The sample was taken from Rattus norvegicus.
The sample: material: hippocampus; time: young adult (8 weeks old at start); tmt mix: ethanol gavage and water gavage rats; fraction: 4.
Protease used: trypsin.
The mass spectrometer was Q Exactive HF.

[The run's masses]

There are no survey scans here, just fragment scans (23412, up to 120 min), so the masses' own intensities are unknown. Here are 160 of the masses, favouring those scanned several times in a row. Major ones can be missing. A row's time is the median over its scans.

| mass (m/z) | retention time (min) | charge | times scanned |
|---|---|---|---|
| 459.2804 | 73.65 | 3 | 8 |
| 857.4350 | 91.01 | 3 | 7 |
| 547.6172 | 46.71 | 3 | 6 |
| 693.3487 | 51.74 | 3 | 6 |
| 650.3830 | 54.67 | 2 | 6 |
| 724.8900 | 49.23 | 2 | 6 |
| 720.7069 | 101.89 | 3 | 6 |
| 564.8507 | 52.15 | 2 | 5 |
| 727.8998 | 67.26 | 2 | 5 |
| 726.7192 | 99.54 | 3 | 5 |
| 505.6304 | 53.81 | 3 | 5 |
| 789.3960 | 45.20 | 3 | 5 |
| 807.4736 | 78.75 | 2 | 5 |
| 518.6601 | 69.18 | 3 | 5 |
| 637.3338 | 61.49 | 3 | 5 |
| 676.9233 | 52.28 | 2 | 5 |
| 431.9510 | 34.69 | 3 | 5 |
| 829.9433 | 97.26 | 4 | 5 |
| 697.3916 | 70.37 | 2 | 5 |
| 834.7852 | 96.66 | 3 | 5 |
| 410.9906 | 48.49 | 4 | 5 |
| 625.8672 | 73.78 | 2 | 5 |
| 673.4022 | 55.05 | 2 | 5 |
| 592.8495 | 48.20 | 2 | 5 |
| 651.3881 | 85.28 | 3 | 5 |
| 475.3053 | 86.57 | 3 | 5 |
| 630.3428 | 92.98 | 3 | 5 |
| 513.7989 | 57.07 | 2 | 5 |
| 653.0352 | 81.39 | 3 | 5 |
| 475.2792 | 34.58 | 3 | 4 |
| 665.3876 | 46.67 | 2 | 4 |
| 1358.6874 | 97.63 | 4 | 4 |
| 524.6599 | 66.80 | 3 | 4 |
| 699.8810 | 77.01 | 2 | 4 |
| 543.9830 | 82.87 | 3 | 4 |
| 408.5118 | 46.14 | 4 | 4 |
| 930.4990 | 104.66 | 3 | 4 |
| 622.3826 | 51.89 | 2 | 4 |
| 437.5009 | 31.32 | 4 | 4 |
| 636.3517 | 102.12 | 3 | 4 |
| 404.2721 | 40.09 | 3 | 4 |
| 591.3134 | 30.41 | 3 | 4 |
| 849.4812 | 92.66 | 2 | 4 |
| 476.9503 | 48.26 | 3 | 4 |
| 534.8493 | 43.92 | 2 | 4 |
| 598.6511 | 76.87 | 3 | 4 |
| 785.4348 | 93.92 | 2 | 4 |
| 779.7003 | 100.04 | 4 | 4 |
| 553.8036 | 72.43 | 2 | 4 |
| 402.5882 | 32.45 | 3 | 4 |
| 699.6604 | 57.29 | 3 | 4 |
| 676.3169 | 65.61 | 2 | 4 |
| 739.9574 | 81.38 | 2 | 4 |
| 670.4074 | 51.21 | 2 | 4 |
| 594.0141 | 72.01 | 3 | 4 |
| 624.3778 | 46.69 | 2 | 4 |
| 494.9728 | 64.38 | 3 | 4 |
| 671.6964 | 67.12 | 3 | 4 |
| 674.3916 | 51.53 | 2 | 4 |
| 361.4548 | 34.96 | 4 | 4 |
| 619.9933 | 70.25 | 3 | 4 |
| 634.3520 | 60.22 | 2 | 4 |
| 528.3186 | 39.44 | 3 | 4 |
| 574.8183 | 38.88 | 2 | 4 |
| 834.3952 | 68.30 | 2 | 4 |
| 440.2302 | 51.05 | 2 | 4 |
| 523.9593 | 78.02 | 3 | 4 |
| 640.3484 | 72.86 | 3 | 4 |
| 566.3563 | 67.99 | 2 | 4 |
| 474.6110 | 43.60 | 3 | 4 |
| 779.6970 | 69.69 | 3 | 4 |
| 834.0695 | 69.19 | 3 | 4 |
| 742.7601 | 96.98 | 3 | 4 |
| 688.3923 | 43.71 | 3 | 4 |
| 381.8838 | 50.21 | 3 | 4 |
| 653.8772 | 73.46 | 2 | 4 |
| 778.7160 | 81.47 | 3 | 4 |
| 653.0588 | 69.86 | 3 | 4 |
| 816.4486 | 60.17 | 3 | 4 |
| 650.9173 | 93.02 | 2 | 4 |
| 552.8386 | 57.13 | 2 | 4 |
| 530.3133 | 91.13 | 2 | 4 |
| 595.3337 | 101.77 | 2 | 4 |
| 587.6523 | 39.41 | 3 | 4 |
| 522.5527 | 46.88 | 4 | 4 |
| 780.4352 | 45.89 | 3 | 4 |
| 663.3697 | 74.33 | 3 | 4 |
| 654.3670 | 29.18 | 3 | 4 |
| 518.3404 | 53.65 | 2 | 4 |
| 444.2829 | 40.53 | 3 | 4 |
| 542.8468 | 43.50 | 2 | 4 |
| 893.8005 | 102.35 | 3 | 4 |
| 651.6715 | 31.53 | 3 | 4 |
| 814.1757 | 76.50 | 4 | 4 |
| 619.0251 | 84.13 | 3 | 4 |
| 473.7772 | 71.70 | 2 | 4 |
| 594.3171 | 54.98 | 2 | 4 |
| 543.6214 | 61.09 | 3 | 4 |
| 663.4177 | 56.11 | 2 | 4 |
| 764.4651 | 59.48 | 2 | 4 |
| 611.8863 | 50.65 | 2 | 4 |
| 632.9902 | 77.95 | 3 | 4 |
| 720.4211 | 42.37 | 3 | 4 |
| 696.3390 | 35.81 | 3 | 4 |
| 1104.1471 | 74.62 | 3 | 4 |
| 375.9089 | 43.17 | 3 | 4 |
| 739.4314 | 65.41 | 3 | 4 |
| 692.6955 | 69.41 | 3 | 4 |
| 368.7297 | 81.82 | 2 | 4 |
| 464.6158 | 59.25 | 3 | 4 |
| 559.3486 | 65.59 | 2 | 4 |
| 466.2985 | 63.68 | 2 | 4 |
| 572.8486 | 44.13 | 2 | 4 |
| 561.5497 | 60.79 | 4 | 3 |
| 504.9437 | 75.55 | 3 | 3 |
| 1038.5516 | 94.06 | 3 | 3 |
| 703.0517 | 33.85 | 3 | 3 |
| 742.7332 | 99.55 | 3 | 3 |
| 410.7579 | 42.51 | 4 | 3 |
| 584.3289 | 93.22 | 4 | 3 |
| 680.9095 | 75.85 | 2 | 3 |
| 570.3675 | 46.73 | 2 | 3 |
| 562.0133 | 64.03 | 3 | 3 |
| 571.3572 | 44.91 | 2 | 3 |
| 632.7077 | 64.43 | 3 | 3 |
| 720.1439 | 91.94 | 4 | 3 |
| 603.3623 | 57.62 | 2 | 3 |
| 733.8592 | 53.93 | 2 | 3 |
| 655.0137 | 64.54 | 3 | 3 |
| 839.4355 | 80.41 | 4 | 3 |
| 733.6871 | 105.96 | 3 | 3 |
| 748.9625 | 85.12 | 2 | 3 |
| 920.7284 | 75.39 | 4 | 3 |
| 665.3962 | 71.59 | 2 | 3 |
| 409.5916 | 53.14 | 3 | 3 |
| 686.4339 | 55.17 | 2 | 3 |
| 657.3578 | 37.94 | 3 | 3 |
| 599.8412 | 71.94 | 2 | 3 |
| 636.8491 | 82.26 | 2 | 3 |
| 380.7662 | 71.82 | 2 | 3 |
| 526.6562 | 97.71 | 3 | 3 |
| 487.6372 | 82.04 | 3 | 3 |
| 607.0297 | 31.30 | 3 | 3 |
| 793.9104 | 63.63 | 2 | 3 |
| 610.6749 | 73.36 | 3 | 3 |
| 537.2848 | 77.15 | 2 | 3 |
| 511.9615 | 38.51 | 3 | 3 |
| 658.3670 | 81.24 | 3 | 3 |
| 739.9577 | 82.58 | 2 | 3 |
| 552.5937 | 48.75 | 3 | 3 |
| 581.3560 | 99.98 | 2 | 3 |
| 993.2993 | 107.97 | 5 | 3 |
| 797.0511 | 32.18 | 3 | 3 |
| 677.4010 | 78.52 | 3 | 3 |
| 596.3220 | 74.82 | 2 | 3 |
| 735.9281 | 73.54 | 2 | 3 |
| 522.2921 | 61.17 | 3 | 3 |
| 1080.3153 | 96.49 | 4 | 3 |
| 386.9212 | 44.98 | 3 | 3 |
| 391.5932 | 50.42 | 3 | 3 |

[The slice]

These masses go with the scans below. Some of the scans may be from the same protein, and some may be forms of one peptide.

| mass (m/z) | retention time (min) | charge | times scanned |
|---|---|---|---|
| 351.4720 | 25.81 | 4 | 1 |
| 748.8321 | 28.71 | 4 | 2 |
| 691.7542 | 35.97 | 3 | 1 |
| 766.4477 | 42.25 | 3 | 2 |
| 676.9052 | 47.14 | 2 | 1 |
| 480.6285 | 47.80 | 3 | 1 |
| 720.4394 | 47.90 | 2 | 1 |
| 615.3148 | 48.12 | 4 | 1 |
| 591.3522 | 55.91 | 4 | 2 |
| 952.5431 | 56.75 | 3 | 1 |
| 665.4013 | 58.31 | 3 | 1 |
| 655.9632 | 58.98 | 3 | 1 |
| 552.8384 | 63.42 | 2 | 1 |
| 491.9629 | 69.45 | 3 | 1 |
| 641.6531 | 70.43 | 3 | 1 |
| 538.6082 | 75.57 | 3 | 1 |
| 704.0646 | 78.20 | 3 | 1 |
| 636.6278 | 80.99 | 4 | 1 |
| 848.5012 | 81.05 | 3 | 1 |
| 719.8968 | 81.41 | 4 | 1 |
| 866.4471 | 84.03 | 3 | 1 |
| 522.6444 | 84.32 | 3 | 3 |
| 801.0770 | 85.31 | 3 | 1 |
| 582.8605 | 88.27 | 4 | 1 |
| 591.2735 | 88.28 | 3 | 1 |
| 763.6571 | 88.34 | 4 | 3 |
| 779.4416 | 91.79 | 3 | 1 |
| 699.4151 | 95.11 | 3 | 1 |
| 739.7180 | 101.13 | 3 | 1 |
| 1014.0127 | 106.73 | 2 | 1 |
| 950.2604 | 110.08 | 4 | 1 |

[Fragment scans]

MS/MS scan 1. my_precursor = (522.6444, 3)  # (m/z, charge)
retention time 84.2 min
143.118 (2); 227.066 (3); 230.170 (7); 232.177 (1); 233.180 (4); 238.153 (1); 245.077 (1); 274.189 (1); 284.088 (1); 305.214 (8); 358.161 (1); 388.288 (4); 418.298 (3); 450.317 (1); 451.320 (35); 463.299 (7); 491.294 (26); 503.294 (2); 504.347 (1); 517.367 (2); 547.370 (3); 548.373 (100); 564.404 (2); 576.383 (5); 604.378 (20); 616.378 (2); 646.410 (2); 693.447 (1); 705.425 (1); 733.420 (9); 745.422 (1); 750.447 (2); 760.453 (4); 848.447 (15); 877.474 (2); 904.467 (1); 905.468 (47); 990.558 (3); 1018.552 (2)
Ranking:
  (+304.21)-WIEDGIPK(+304.21) (99%)
Assignments:
- y1, 451.320
- y2, 548.373
- b1, 491.294
- b2, 604.378
- b3, 733.420
- b4, 848.447
- b5, 905.468
- b6, 1018.552
- a1, 463.299
- a2, 576.383
- a3, 705.425
- a5, 877.474
- a6, 990.558
- internal-ED-H2O, 227.066
- internal-ED, 245.077
- internal-IED, 358.161
- intact tag, 305.214

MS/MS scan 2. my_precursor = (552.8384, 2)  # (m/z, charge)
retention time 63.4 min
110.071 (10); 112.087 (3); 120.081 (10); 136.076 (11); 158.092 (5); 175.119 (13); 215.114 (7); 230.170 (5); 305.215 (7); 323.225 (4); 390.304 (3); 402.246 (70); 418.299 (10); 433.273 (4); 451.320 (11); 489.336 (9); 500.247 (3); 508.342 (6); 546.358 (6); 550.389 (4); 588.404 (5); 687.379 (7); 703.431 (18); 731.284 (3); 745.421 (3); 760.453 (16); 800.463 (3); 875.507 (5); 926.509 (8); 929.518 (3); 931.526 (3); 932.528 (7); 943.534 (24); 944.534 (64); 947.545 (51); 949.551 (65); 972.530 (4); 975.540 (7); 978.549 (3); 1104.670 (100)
Ranking:
  (+304.21)-LAVDGIGR (99%)
Assignments:
- y1, 175.119
- y4, 402.246
- y7, 687.379
- b1, 418.299
- b2, 489.336
- b3, 588.404
- b4, 703.431
- b5, 760.453
- y1-NH3, 158.092
- y2-NH3, 215.114
- y5-NH3, 500.247
- a1, 390.304
- prec, 1104.670
- imm(R-NH3), 112.087
- intact tag, 305.215

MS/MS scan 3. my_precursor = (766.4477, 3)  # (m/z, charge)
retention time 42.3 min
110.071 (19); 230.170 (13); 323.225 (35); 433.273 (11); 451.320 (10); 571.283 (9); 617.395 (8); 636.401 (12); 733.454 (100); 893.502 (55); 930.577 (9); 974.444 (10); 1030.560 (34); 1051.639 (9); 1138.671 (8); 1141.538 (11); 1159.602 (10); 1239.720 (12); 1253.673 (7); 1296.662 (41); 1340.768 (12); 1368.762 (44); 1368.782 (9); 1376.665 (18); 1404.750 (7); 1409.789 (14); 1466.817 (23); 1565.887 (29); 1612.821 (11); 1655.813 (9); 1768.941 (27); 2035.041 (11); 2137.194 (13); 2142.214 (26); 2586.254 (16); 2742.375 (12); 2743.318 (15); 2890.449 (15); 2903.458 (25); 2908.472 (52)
Ranking:
  (+304.21)-K(+304.21)GQESTEPVPGQK(+304.21) (99%)
Assignments:
- y1, 451.320
- y3, 636.401
- y4, 733.454
- b4, 1051.639
- b5, 1138.671
- b6, 1239.720
- b7, 1368.762
- a7, 1340.768

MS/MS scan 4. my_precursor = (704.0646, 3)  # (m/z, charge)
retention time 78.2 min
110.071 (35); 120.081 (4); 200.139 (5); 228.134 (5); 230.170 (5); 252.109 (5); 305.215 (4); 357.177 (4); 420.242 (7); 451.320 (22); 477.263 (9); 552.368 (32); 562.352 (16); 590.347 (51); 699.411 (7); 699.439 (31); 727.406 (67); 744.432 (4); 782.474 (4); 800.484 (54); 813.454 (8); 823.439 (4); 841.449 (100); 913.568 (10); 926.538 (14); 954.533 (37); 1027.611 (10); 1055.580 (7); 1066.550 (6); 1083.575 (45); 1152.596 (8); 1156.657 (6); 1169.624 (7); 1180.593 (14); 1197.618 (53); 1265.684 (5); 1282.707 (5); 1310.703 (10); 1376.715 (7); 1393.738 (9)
Ranking:
  (+304.21)-DGIHNLENITFTK(+304.21) (99%)
Assignments:
- y1, 451.320
- y2, 552.368
- y3, 699.439
- y4, 800.484
- y5, 913.568
- y6, 1027.611
- y7, 1156.657
- b1, 420.242
- b2, 477.263
- b3, 590.347
- b4, 727.406
- b5, 841.449
- b6, 954.533
- b7, 1083.575
- b8, 1197.618
- b9, 1310.703
- y4-H2O, 782.474
- b5-H2O, 823.439
- b7-NH3, 1066.550
- b8-NH3, 1180.593
- b10-H2O, 1393.738
- a3, 562.352
- a4, 699.411
- a5, 813.454
- a6, 926.538
- a7, 1055.580
- a8, 1169.624
- a9, 1282.707
- internal-NL-CO, 200.139
- internal-NL, 228.134
- internal-HN, 252.109
- internal-NLE, 357.177
- imm(H), 110.071
- imm(F), 120.081
- intact tag, 305.215

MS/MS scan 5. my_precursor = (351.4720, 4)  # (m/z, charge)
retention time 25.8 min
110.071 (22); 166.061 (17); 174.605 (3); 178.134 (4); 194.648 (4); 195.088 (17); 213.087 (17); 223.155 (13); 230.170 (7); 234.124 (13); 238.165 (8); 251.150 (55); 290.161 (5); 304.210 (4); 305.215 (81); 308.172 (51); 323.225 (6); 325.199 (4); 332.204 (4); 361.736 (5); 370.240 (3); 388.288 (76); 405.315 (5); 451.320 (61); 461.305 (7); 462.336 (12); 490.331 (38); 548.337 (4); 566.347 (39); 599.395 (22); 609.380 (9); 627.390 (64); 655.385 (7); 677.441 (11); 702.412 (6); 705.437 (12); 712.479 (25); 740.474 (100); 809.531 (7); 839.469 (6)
Ranking:
  LHGK(+304.21)PDK(+304.21) (99%)
Assignments:
- y1, 451.320
- y2, 566.347
- y3++, 332.204
- b2, 251.150
- b3, 308.172
- b4, 740.474
- y2-H2O, 548.337
- b3-H2O, 290.161
- b4-H2O++, 361.736
- a2, 223.155
- a4, 712.479
- internal-HG, 195.088
- internal-PD, 213.087
- internal-GK(+304.21)-CO, 462.336
- internal-GK(+304.21), 490.331
- internal-HGK(+304.21), 627.390
- internal-GK(+304.21)PD, 702.412
- imm(H), 110.071
- intact tag, 305.215

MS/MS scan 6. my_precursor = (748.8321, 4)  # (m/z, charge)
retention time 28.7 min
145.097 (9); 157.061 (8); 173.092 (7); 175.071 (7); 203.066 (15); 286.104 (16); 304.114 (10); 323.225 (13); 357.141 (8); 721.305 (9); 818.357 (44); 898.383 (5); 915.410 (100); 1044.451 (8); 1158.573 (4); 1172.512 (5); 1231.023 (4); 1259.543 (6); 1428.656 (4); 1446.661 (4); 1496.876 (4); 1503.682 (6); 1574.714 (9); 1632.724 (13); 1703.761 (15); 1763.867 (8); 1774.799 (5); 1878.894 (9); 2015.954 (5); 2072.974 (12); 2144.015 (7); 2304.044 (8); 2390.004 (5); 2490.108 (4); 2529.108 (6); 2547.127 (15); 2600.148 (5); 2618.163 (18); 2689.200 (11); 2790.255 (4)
Ranking:
  (+304.21)-SDTAAGGEC(+57.02)AGHDSLSQEPPGC(+57.02)SNQR (90%)
Assignments:
- y6, 721.305
- y7, 818.357
- y8, 915.410
- y9, 1044.451
- y10, 1172.512
- y11, 1259.543
- y8-NH3, 898.383
- internal-TA-CO, 145.097
- internal-TA, 173.092
- internal-DS-CO, 175.071
- internal-DS, 203.066

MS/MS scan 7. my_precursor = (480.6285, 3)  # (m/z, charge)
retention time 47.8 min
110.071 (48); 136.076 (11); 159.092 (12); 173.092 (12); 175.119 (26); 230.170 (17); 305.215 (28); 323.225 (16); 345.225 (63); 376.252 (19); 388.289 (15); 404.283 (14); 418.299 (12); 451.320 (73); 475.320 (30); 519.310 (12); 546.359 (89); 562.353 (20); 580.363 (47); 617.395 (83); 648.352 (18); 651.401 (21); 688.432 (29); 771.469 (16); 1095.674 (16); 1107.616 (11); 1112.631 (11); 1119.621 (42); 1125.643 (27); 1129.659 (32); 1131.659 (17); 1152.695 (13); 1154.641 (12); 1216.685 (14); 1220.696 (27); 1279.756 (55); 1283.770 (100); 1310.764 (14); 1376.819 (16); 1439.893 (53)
Ranking:
  (+304.21)-AVAAATAEK(+304.21) (99%)
Assignments:
- y1, 451.320
- y2, 580.363
- y3, 651.401
- b1, 376.252
- b2, 475.320
- b3, 546.359
- b4, 617.395
- b5, 688.432
- y2-H2O, 562.353
- b6-H2O, 771.469
- intact tag, 305.215

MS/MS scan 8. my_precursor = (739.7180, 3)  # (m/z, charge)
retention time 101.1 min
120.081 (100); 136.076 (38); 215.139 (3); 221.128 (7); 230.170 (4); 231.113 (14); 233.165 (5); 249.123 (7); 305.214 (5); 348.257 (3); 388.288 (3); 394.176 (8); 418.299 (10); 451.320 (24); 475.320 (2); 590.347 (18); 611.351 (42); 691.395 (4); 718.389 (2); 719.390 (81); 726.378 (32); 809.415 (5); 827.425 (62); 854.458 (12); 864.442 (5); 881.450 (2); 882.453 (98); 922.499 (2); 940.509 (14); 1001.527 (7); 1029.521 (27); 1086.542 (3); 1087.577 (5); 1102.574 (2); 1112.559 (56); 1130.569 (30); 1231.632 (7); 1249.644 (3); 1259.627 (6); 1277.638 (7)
Ranking:
  (+304.21)-IGDEYFTFITDC(+57.02)K(+304.21) (99%)
Assignments:
- y1, 451.320
- y2, 611.351
- y3, 726.378
- y4, 827.425
- y5, 940.509
- y6, 1087.577
- b1, 418.299
- b2, 475.320
- b3, 590.347
- b4, 719.390
- b5, 882.453
- b6, 1029.521
- b7, 1130.569
- b8, 1277.638
- y4-H2O, 809.415
- y5-H2O, 922.499
- b5-H2O, 864.442
- b7-H2O, 1112.559
- b8-H2O, 1259.627
- a4, 691.395
- a5, 854.458
- a6, 1001.527
- a7, 1102.574
- a8, 1249.644
- internal-IT, 215.139
- internal-FT-CO, 221.128
- internal-FT-H2O, 231.113
- internal-FT, 249.123
- imm(F), 120.081
- imm(Y), 136.076
- intact tag, 305.214

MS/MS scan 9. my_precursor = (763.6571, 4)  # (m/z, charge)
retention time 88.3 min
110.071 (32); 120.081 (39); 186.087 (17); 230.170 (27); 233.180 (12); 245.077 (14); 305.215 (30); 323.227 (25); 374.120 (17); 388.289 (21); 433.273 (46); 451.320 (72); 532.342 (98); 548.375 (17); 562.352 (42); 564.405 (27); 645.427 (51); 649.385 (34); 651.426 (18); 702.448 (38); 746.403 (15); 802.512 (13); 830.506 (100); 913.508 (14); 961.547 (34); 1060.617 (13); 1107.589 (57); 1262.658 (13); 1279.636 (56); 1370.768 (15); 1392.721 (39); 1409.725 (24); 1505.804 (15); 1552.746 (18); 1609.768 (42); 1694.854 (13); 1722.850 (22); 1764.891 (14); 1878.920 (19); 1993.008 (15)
Ranking: none found

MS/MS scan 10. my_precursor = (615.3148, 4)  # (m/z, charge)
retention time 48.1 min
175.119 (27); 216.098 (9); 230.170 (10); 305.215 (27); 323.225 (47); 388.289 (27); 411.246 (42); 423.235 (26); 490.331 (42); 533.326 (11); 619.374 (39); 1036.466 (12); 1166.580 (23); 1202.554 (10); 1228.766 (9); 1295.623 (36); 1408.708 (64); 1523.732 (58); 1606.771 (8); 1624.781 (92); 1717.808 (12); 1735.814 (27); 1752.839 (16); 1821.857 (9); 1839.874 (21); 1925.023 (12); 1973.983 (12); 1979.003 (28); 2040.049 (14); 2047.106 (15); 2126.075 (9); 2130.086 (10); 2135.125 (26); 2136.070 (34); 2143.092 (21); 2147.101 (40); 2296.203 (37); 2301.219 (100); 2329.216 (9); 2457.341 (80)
Ranking:
  (+304.21)-KGESQTDIEITREEDFTR (90%)
  K(+304.21)GESQTDIEITREEDFTR (5%)
Localization is not certain.
Assignments for the leading candidate:
- y1, 175.119
- y3, 423.235
- y9, 1166.580
- y10, 1295.623
- y11, 1408.708
- y12, 1523.732
- y13, 1624.781
- y14, 1752.839
- y15, 1839.874
- b2, 490.331
- b3, 619.374
- y8-NH3, 1036.466
- y13-H2O, 1606.771
- y14-NH3, 1735.814
- y15-H2O, 1821.857
- internal-SQ, 216.098
- intact tag, 305.215

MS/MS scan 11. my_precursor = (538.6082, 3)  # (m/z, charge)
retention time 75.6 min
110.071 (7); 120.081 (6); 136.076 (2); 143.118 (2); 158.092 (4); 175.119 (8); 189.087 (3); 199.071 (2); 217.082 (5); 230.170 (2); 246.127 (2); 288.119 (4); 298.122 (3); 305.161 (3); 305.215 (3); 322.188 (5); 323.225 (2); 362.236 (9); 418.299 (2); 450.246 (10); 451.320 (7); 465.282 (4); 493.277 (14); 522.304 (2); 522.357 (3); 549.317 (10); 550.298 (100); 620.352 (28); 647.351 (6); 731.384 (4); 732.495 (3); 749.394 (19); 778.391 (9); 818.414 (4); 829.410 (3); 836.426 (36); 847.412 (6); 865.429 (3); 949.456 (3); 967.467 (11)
Ranking:
  (+304.21)-GMGPMSEAVQFR (99%)
Assignments:
- y1, 175.119
- y2, 322.188
- y3, 450.246
- y4, 549.317
- y5, 620.352
- y6, 749.394
- y7, 836.426
- y8, 967.467
- b1, 362.236
- b2, 493.277
- b3, 550.298
- b4, 647.351
- b5, 778.391
- b6, 865.429
- y1-NH3, 158.092
- y2-NH3, 305.161
- y6-H2O, 731.384
- y7-H2O, 818.414
- y8-H2O, 949.456
- b6-H2O, 847.412
- a2, 465.282
- a3, 522.304
- internal-SE-CO, 189.087
- internal-SE-H2O, 199.071
- internal-SE, 217.082
- internal-SEA, 288.119
- imm(F), 120.081
- intact tag, 305.215

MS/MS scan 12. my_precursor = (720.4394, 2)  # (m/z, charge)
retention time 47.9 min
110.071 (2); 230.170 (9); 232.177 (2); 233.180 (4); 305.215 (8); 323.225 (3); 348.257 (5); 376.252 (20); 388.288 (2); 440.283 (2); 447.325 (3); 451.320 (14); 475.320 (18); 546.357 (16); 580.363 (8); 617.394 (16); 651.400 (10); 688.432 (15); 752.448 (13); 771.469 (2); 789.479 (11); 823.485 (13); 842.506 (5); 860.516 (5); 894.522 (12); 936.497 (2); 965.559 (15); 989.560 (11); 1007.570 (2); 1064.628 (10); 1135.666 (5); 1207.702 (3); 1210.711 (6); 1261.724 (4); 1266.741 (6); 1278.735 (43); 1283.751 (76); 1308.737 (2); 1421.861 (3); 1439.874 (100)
The same neutral mass as scan 7, in a different charge state and at about the same time. The peaks in common include scan 7's b1, b2, b3, b4, b5, y1, y2 and y3.
Ranking:
  (+304.21)-AVAAATAEK(+304.21) (99%)
Assignments:
- y1, 451.320
- y2, 580.363
- y3, 651.400
- y4, 752.448
- y5, 823.485
- y6, 894.522
- y7, 965.559
- y8, 1064.628
- b1, 376.252
- b2, 475.320
- b3, 546.357
- b4, 617.394
- b5, 688.432
- b6, 789.479
- b7, 860.516
- b8, 989.560
- b6-H2O, 771.469
- b7-H2O, 842.506
- a1, 348.257
- a2, 447.325
- prec, 1439.874
- intact tag, 305.215

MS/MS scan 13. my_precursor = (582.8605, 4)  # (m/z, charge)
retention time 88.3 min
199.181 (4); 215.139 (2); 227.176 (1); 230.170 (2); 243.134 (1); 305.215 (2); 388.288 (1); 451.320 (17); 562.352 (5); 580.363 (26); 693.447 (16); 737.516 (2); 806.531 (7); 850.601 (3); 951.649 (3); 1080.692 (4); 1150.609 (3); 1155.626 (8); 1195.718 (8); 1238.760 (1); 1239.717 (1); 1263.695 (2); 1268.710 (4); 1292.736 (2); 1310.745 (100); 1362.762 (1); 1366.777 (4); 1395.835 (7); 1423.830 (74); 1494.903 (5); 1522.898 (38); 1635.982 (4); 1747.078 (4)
Ranking:
  (+304.21)-K(+304.21)LTEDDLVLLEK(+304.21) (99%)
Assignments:
- y1, 451.320
- y2, 580.363
- y3, 693.447
- y4, 806.531
- b1, 737.516
- b2, 850.601
- b3, 951.649
- b4, 1080.692
- b5, 1195.718
- b6, 1310.745
- b7, 1423.830
- b8, 1522.898
- b9, 1635.982
- y2-H2O, 562.352
- b6-H2O, 1292.736
- a7, 1395.835
- a8, 1494.903
- internal-LL-CO, 199.181
- internal-LT, 215.139
- internal-LL, 227.176
- internal-LE, 243.134
- intact tag, 305.215

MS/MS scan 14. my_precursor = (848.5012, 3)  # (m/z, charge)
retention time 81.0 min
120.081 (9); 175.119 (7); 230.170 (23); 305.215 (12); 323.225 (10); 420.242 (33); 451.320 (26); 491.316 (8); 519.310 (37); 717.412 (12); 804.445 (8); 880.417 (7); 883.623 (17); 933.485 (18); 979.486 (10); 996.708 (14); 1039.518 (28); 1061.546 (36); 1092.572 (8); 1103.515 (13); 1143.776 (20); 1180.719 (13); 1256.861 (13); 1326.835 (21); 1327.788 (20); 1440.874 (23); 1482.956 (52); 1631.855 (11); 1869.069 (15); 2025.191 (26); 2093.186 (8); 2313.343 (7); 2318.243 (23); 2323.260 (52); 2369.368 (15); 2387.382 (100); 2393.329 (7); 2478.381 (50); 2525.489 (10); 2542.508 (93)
Ranking:
  (+304.21)-DVPTSEQPELFLK(+304.21)K(+304.21) (99%)
Assignments:
- y1, 451.320
- y2, 883.623
- y3, 996.708
- y4, 1143.776
- y5, 1256.861
- y7, 1482.956
- y12, 2025.191
- b1, 420.242
- b2, 519.310
- b4, 717.412
- b5, 804.445
- b6, 933.485
- b7, 1061.546
- b13, 2093.186
- a2, 491.316
- imm(F), 120.081
- intact tag, 305.215

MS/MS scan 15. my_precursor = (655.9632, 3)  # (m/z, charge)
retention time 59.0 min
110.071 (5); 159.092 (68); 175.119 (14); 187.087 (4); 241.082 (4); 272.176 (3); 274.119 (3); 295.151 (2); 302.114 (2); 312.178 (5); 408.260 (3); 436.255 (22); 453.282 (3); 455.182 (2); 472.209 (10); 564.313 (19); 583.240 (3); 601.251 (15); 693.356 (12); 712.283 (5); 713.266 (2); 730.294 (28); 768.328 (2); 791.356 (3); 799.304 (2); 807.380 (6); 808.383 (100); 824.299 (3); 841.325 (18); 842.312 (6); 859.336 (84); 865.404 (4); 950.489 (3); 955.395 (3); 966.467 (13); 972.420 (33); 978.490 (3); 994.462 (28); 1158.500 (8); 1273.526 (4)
Ranking:
  (+304.21)-MQEDWIEEEC(+57.02)HR (99%)
Assignments:
- y1, 175.119
- y2, 312.178
- y3, 472.209
- y4, 601.251
- y5, 730.294
- y6, 859.336
- y7, 972.420
- y8, 1158.500
- y9, 1273.526
- b1, 436.255
- b2, 564.313
- b3, 693.356
- b4, 808.383
- b5, 994.462
- y2-NH3, 295.151
- y3-NH3, 455.182
- y4-H2O, 583.240
- y5-H2O, 712.283
- y5-NH3, 713.266
- y6-H2O, 841.325
- y6-NH3, 842.312
- y7-NH3, 955.395
- b4-NH3, 791.356
- a1, 408.260
- a5, 966.467
- internal-DW-CO, 274.119
- internal-DW, 302.114
- imm(H), 110.071
- imm(W), 159.092

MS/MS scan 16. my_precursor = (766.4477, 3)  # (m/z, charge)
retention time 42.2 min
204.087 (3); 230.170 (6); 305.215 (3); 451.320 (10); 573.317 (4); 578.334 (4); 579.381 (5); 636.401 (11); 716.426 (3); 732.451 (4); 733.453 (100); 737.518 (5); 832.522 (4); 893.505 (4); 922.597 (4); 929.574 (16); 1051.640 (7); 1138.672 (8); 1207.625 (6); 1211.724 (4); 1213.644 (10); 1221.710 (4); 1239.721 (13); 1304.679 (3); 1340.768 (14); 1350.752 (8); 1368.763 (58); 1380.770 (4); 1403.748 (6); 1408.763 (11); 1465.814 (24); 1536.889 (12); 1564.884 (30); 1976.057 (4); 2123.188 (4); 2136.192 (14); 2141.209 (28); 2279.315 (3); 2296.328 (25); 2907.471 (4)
The same precursor as scan 3 and at about the same time. Recurring here: scan 3's b4, b5, b6, b7, y1, y3 and y4.
Ranking:
  (+304.21)-K(+304.21)GQESTEPVPGQK(+304.21) (99%)
Assignments:
- y1, 451.320
- y2, 579.381
- y3, 636.401
- y4, 733.453
- y5, 832.522
- y6, 929.574
- b1, 737.518
- b3, 922.597
- b4, 1051.640
- b5, 1138.672
- b6, 1239.721
- b7, 1368.763
- b8, 1465.814
- b9, 1564.884
- y4-NH3, 716.426
- b6-H2O, 1221.710
- b7-H2O, 1350.752
- a6, 1211.724
- a7, 1340.768
- a9, 1536.889
- intact tag, 305.215

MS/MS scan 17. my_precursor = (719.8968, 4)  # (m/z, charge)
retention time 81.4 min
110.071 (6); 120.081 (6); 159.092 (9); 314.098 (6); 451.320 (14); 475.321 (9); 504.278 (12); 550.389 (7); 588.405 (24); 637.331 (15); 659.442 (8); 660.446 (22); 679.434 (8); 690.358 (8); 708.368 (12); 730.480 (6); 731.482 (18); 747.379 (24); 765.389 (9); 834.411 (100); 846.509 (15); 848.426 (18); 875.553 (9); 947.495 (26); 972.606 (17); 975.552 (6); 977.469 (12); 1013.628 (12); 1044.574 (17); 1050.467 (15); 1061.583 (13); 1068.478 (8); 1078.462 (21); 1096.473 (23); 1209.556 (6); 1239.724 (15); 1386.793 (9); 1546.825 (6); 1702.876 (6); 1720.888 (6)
Ranking:
  (+304.21)-EK(+304.21)FPEFC(+57.02)SSPSPPVEVK(+304.21) (99%)
Assignments:
- y1, 451.320
- y2, 550.389
- y3, 679.434
- y5, 875.553
- y6, 972.606
- b3, 1013.628
- b5, 1239.724
- b6, 1386.793
- b7, 1546.825
- b9, 1720.888
- b9-H2O, 1702.876
- imm(F), 120.081

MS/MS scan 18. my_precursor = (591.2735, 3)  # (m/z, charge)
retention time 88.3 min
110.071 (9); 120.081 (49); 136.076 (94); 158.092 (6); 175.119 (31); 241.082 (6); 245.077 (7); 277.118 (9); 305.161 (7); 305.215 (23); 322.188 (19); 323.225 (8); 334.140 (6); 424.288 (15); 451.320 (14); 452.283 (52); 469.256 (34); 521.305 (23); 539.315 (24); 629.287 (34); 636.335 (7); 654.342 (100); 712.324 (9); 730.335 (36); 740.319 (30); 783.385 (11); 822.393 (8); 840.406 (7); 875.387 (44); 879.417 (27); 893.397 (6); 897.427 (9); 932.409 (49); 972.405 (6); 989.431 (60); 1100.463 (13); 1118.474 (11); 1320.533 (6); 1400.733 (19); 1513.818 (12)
Ranking:
  (+304.21)-FSDEGGYT(-18.01)C(+57.02)FFR (35%)
Assignments:
- y1, 175.119
- y2, 322.188
- y3, 469.256
- y4, 629.287
- y5, 712.324
- y6, 875.387
- y7, 932.409
- y8, 989.431
- y9, 1118.474
- y11, 1320.533
- b1, 452.283
- b2, 539.315
- b3, 654.342
- b4, 783.385
- b5, 840.406
- b6, 897.427
- y1-NH3, 158.092
- y2-NH3, 305.161
- y8-NH3, 972.405
- y9-H2O, 1100.463
- b2-H2O, 521.305
- b3-H2O, 636.335
- b5-H2O, 822.393
- b6-H2O, 879.417
- a1, 424.288
- internal-DE, 245.077
- imm(F), 120.081
- imm(Y), 136.076
- intact tag, 305.215

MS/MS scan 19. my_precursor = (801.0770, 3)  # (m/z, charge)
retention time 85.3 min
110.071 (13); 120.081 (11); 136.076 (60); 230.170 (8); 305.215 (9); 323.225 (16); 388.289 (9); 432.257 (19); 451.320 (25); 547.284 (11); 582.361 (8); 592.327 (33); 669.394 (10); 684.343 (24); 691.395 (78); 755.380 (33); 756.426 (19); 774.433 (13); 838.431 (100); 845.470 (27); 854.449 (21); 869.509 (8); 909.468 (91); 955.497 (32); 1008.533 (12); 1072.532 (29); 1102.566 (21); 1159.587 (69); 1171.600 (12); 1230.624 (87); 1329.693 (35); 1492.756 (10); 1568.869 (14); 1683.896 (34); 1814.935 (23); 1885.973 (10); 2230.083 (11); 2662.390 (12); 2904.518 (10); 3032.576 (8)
Ranking:
  (+304.21)-ATDVM(+15.99)AYVAGFTVAHDVSAR (99%)
Assignments:
- y4, 432.257
- y5, 547.284
- y6, 684.343
- y7, 755.380
- y8, 854.449
- y9, 955.497
- y10, 1102.566
- y11, 1159.587
- y12, 1230.624
- y13, 1329.693
- y14, 1492.756
- b3, 592.327
- b4, 691.395
- b5, 838.431
- b6, 909.468
- b7, 1072.532
- b8, 1171.600
- b5-CH4SO, 774.433
- b6-CH4SO, 845.470
- b7-CH4SO, 1008.533
- imm(H), 110.071
- imm(F), 120.081
- imm(Y), 136.076
- intact tag, 305.215

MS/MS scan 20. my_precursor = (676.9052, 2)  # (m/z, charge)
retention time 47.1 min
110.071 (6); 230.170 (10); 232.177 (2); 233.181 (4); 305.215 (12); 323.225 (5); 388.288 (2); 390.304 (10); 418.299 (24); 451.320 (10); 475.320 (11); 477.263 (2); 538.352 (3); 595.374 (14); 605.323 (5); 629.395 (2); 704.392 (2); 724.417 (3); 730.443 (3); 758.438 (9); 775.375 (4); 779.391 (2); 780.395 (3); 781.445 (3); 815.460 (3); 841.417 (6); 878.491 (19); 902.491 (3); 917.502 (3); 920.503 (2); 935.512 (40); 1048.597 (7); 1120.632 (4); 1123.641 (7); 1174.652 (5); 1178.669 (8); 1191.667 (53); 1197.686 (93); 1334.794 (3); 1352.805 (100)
Ranking:
  (+304.21)-LGPGEGSK(+304.21) (99%)
Assignments:
- y1, 451.320
- y2, 538.352
- y3, 595.374
- y4, 724.417
- y5, 781.445
- y6, 878.491
- y7, 935.512
- b1, 418.299
- b2, 475.320
- b4, 629.395
- b5, 758.438
- b6, 815.460
- b7, 902.491
- y7-H2O, 917.502
- a1, 390.304
- a5, 730.443
- prec, 1352.805
- intact tag, 305.215

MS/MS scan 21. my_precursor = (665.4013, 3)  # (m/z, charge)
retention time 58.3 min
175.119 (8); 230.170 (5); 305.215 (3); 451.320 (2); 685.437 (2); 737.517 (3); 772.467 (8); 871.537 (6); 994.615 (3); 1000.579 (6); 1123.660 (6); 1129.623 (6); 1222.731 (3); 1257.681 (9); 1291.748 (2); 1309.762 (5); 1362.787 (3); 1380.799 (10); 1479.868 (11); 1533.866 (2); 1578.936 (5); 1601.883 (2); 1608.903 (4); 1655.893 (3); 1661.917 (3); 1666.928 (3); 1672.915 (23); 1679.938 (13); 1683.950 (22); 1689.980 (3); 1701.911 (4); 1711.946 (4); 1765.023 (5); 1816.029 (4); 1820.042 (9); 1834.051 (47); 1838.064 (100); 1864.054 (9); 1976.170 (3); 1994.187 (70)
Ranking:
  (+304.21)-K(+304.21)QEEVSAVVLQR (99%)
Assignments:
- y1, 175.119
- y6, 685.437
- y7, 772.467
- y8, 871.537
- y9, 1000.579
- y10, 1129.623
- y11, 1257.681
- b1, 737.517
- b3, 994.615
- b4, 1123.660
- b5, 1222.731
- b6, 1309.762
- b7, 1380.799
- b8, 1479.868
- b9, 1578.936
- b6-H2O, 1291.748
- b7-H2O, 1362.787
- prec, 1994.187
- intact tag, 305.215

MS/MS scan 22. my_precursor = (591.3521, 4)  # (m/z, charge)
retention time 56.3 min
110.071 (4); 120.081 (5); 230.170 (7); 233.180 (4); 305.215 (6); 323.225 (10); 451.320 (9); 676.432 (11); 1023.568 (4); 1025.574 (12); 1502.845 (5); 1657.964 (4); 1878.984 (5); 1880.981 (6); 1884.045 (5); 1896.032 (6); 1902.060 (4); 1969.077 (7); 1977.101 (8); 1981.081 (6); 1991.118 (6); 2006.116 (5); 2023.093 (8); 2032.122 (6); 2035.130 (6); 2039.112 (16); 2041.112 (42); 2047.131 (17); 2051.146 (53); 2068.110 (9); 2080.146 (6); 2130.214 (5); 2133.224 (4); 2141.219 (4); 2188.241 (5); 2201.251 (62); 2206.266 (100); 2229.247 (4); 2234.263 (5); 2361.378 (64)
Ranking: unidentified

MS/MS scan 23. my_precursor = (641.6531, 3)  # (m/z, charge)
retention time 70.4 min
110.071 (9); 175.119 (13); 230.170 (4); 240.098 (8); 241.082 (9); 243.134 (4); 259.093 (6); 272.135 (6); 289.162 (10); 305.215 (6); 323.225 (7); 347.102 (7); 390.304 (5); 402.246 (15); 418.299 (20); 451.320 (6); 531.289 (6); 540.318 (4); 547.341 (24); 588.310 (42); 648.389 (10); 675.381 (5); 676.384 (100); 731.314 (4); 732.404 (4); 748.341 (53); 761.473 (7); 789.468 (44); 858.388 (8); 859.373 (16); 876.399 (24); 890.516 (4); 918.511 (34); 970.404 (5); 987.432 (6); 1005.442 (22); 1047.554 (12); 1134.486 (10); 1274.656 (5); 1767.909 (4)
Ranking:
  (+304.21)-IEELEEQC(+57.02)GEINR (99%)
Assignments:
- y1, 175.119
- y2, 289.162
- y3, 402.246
- y4, 531.289
- y5, 588.310
- y6, 748.341
- y7, 876.399
- y8, 1005.442
- y9, 1134.486
- b1, 418.299
- b2, 547.341
- b3, 676.384
- b4, 789.468
- b5, 918.511
- b6, 1047.554
- y2-NH3, 272.135
- y6-NH3, 731.314
- y7-H2O, 858.388
- y7-NH3, 859.373
- y8-H2O, 987.432
- a1, 390.304
- a3, 648.389
- a4, 761.473
- a5, 890.516
- internal-EE-H2O, 241.082
- internal-EL, 243.134
- internal-EE, 259.093
- internal-C(+57.02)GE, 347.102
- intact tag, 305.215

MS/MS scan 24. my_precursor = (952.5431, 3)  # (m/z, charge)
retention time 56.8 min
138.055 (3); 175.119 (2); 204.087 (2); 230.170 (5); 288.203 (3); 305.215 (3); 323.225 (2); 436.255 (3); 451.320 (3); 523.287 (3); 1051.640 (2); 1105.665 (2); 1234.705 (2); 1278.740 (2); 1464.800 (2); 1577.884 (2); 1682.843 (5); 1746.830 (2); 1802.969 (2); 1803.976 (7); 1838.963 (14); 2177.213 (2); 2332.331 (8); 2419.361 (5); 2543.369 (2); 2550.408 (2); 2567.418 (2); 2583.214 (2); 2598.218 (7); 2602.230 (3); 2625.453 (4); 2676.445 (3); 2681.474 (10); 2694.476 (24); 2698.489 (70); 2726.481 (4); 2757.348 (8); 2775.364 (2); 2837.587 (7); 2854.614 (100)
Ranking:
  (+304.21)-MSPK(+304.21)PELTEEQK(+304.21)QEIR (90%)
Assignments:
- y1, 175.119
- y2, 288.203
- y6, 1105.665
- y7, 1234.705
- y9, 1464.800
- y10, 1577.884
- y12, 1803.976
- b1, 436.255
- b2, 523.287
- b6, 1278.740
- b14-H2O, 2550.408
- intact tag, 305.215

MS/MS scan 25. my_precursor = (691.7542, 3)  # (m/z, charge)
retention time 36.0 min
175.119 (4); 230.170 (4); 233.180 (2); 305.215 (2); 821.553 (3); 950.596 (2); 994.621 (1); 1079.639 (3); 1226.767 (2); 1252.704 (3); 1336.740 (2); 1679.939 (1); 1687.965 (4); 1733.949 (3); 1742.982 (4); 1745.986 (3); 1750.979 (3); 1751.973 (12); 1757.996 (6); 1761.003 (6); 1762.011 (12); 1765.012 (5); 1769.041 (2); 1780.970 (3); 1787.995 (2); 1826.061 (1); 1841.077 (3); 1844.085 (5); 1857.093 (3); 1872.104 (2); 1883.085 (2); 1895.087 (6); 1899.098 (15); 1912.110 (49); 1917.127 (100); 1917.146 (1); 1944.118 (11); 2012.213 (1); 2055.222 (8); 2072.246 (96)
Ranking:
  (+304.21)-K(+304.21)QEEELTK(+304.21)R (90%)
Assignments:
- y1, 175.119
- y4, 821.553
- y5, 950.596
- y6, 1079.639
- y8, 1336.740
- b3, 994.621
- b5, 1252.704
- intact tag, 305.215

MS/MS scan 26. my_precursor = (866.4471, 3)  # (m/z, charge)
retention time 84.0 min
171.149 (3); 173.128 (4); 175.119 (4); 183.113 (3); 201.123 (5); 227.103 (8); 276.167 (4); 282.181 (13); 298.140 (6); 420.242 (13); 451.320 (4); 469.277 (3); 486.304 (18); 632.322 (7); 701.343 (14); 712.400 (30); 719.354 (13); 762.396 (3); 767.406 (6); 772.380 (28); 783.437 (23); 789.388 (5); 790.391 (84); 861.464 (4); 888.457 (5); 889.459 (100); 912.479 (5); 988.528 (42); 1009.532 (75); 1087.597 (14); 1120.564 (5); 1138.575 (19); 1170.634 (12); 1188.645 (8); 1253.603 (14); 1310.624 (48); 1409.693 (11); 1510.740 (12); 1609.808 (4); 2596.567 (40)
Ranking:
  (+304.21)-DPDSAVVVTVGDEPEAPEPITR (99%)
Assignments:
- y1, 175.119
- y2, 276.167
- y4, 486.304
- y6, 712.400
- y7, 783.437
- y8, 912.479
- y9, 1009.532
- y10, 1138.575
- y11, 1253.603
- y12, 1310.624
- y13, 1409.693
- y14, 1510.740
- y15, 1609.808
- b1, 420.242
- b3, 632.322
- b4, 719.354
- b5, 790.391
- b6, 889.459
- b7, 988.528
- b8, 1087.597
- b9, 1188.645
- y4-NH3, 469.277
- y10-H2O, 1120.564
- b4-H2O, 701.343
- b5-H2O, 772.380
- b9-H2O, 1170.634
- a5, 762.396
- a6, 861.464
- internal-VT-CO, 173.128
- internal-VT-H2O, 183.113
- internal-VT, 201.123
- internal-EP, 227.103
- internal-PEA, 298.140

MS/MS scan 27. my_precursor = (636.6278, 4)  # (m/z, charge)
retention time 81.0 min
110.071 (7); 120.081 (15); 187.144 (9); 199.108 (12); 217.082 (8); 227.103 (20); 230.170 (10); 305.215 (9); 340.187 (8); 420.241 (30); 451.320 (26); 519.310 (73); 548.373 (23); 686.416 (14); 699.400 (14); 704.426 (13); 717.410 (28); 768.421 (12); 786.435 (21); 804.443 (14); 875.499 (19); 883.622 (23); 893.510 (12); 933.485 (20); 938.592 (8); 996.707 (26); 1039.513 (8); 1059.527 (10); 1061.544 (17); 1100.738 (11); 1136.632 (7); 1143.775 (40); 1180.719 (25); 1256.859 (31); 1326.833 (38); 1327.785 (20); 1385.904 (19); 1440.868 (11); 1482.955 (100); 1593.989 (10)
Same neutral mass as scan 14, at another charge and at about the same time. Shared peaks include that scan's b6, b7, y1, y2, y3, y4, y5 and y7.
Ranking:
  (+304.21)-DVPTSEQPELFLK(+304.21)K(+304.21) (99%)
Assignments:
- y1, 451.320
- y2, 883.622
- y3, 996.707
- y4, 1143.775
- y5, 1256.859
- y6, 1385.904
- y7, 1482.955
- b1, 420.241
- b2, 519.310
- b4, 717.410
- b5, 804.443
- b6, 933.485
- b7, 1061.544
- y8-NH3, 1593.989
- b4-H2O, 699.400
- b5-H2O, 786.435
- internal-PT, 199.108
- internal-SE, 217.082
- internal-PE, 227.103
- internal-PEL, 340.187
- imm(F), 120.081
- intact tag, 305.215

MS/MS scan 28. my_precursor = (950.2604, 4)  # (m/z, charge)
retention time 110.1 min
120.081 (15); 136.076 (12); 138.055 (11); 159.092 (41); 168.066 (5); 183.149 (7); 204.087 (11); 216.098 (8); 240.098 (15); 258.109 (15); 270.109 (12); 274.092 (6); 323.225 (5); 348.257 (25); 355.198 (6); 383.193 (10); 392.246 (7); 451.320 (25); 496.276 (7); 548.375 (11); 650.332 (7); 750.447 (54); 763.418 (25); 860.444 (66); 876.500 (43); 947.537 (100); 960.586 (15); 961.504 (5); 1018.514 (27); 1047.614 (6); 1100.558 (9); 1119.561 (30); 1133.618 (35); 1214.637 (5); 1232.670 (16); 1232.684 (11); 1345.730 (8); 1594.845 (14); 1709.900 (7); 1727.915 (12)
Ranking:
  (+304.21)-TEDLIAWVSQFVTLYPGDILLTGTPPGVGMFR (90%)
Assignments:
- y8, 860.444
- y10, 1018.514
- y11, 1119.561
- y13, 1345.730
- y17, 1727.915
- b3, 650.332
- b4, 763.418
- b5, 876.500
- b6, 947.537
- b7, 1133.618
- b8, 1232.684
- b11, 1594.845
- y12-H2O, 1214.637
- y17-H2O, 1709.900
- internal-SQ, 216.098
- internal-PGD, 270.109
- internal-PGDI, 383.193
- internal-PGDIL, 496.276
- imm(F), 120.081
- imm(Y), 136.076
- imm(W), 159.092

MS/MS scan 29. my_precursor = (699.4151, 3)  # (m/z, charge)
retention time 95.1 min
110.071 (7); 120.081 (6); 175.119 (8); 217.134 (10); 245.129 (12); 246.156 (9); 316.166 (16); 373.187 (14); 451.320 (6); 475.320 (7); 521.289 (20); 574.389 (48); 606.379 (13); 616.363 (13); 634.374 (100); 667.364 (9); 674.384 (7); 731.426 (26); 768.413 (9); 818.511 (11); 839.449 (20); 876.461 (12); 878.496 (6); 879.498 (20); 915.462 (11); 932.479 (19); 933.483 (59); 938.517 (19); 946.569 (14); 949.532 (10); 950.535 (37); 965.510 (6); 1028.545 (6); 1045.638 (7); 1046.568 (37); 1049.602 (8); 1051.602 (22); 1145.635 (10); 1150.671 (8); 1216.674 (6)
Ranking:
  (+304.21)-LGVPFQVLVATHAGLNR (99%)
Assignments:
- y1, 175.119
- y6, 667.364
- y7, 768.413
- y8, 839.449
- y9, 938.517
- y10, 1051.602
- y11, 1150.671
- b2, 475.320
- b3, 574.389
- b5, 818.511
- b6, 946.569
- b7, 1045.638
- internal-PFQ, 373.187
- imm(H), 110.071
- imm(F), 120.081
Looks chimeric with: (+304.21)-ESIPFAVIGSNTVVEAR, charge 3, m/z 698.39; its peaks: y2 246.156, b2 521.289, b3 634.374, y6 674.384, b4 731.426, b5 878.496, y9 932.479, b6 949.532

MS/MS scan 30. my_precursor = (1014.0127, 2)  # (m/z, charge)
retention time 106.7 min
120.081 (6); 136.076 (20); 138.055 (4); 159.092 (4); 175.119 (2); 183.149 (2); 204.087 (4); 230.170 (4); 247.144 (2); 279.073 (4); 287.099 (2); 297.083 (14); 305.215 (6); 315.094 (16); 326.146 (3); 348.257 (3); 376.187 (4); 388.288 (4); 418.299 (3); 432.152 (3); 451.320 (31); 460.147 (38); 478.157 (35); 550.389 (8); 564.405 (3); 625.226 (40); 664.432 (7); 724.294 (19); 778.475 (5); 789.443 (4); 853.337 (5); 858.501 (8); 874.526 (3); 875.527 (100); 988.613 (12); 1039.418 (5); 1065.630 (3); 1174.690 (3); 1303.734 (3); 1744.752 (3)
Ranking: unassigned

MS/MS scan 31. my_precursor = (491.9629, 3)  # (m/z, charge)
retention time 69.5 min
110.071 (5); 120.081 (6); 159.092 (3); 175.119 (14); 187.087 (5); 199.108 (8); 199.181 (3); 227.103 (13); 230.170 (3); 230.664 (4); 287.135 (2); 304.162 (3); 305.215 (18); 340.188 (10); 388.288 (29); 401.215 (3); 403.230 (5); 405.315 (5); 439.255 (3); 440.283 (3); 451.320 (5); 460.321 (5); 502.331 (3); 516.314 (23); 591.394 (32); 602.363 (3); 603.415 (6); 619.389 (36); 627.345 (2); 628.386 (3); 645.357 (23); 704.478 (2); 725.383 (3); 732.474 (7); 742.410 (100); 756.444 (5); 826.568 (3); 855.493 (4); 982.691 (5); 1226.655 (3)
Ranking: unassigned

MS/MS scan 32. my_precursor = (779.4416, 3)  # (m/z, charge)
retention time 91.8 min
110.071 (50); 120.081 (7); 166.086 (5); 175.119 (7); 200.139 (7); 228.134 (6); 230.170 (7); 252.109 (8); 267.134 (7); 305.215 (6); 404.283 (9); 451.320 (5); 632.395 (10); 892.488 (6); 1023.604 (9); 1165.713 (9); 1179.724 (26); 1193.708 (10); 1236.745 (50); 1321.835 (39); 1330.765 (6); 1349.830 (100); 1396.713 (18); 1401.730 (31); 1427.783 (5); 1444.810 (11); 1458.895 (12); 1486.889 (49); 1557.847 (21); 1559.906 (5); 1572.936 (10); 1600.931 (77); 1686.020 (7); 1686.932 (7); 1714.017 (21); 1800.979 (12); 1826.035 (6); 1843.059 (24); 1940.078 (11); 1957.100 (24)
Ranking:
  (+304.21)-VIDK(+304.21)DGIHNLENITF (99%)
Assignments:
- y1, 166.086
- y2, 267.134
- b1, 404.283
- b3, 632.395
- b5, 1179.724
- b6, 1236.745
- b7, 1349.830
- b8, 1486.889
- b9, 1600.931
- b10, 1714.017
- b11, 1843.059
- b12, 1957.100
- b11-NH3, 1826.035
- b12-NH3, 1940.078
- a7, 1321.835
- a8, 1458.895
- a9, 1572.936
- a10, 1686.020
- internal-NL-CO, 200.139
- internal-NL, 228.134
- internal-HN, 252.109
- imm(H), 110.071
- imm(F), 120.081
- intact tag, 305.215

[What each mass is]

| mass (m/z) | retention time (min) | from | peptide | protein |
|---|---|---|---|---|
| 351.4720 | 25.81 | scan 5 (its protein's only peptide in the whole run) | LHGK(+304.21)PDK(+304.21) | Gapvd1 (rests on one peptide) |
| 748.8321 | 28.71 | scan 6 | (+304.21)-SDTAAGGEC(+57.02)AGHDSLSQEPPGC(+57.02)SNQR | Ubxn4 |
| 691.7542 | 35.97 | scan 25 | (+304.21)-K(+304.21)QEEELTK(+304.21)R | Ubxn4 |
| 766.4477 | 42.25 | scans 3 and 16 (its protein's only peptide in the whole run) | (+304.21)-K(+304.21)GQESTEPVPGQK(+304.21) | Eif2b3 (rests on one peptide) |
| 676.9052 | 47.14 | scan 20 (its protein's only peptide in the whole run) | (+304.21)-LGPGEGSK(+304.21) | Gigyf1 (rests on one peptide) |
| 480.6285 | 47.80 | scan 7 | (+304.21)-AVAAATAEK(+304.21) | Nudcd3 |
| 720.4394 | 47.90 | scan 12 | (+304.21)-AVAAATAEK(+304.21) | Nudcd3 |
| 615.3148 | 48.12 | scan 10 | (+304.21)-KGESQTDIEITREEDFTR (site uncertain) | Cct3 |
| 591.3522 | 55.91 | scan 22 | unknown | - |
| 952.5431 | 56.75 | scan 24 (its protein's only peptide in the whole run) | (+304.21)-MSPK(+304.21)PELTEEQK(+304.21)QEIR | Cetn2 (rests on one peptide) |
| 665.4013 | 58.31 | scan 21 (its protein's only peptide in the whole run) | (+304.21)-K(+304.21)QEEVSAVVLQR | Scn8a (rests on one peptide) |
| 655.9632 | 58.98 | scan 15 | (+304.21)-MQEDWIEEEC(+57.02)HR | Snph |
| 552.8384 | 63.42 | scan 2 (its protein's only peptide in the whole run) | (+304.21)-LAVDGIGR | Adck5 (rests on one peptide) |
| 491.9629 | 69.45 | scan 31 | unknown | - |
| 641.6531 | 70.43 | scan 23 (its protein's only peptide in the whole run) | (+304.21)-IEELEEQC(+57.02)GEINR | Homer2 (rests on one peptide) |
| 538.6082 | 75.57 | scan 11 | (+304.21)-GMGPMSEAVQFR | Neo1 |
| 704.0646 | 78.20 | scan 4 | (+304.21)-DGIHNLENITFTK(+304.21) | Psmb2 |
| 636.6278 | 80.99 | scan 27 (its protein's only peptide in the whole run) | (+304.21)-DVPTSEQPELFLK(+304.21)K(+304.21) | Ppp2r5e (rests on one peptide) |
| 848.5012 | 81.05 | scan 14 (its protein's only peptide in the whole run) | (+304.21)-DVPTSEQPELFLK(+304.21)K(+304.21) | Ppp2r5e (rests on one peptide) |
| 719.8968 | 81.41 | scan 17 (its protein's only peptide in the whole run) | (+304.21)-EK(+304.21)FPEFC(+57.02)SSPSPPVEVK(+304.21) | Ints3 (rests on one peptide) |
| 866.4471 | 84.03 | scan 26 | (+304.21)-DPDSAVVVTVGDEPEAPEPITR | Snph |
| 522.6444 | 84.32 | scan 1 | (+304.21)-WIEDGIPK(+304.21) | Gng13 |
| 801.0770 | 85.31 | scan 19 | (+304.21)-ATDVM(+15.99)AYVAGFTVAHDVSAR | Fahd2a |
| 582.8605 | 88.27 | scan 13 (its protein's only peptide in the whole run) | (+304.21)-K(+304.21)LTEDDLVLLEK(+304.21) | Plaa (rests on one peptide) |
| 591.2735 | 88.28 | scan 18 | (+304.21)-FSDEGGYT(-18.01)C(+57.02)FFR (only a guess) | Mog, if the peptide is right |
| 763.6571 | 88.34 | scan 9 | unknown | - |
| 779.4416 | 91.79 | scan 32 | (+304.21)-VIDK(+304.21)DGIHNLENITF | Psmb2 |
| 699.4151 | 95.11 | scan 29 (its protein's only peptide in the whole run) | (+304.21)-LGVPFQVLVATHAGLNR | Pnkp (rests on one peptide) |
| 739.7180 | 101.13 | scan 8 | (+304.21)-IGDEYFTFITDC(+57.02)K(+304.21) | Cct3 |
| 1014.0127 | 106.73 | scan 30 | unknown | - |
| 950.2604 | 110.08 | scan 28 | (+304.21)-TEDLIAWVSQFVTLYPGDILLTGTPPGVGMFR | Fahd2a |

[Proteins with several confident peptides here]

- Scans 4 and 32: 2 peptides of Proteasome subunit beta type-2 (Psmb2, P40307). These scans cover residues 182-198 of its 201 residues.
- Scans 6 and 25: 2 peptides of UBX domain-containing protein 4 (Ubxn4, Q5HZY0). These scans cover residues 164-189 and 240-248 of its 506 residues.
- Scans 8 and 10: 2 peptides of T-complex protein 1 subunit gamma (Cct3, Q6P502). These scans cover residues 249-266 and 355-367 of its 545 residues.
- Scans 15 and 26: 2 peptides of Syntaphilin (Snph, B5DF41). These scans cover residues 117-128 and 358-379 of its 504 residues.
- Scans 19 and 28: 2 peptides of Oxaloacetate tautomerase Fahd2a, mitochondrial (Fahd2a, B2RYW9). These scans cover residues 175-194 and 255-286 of its 313 residues.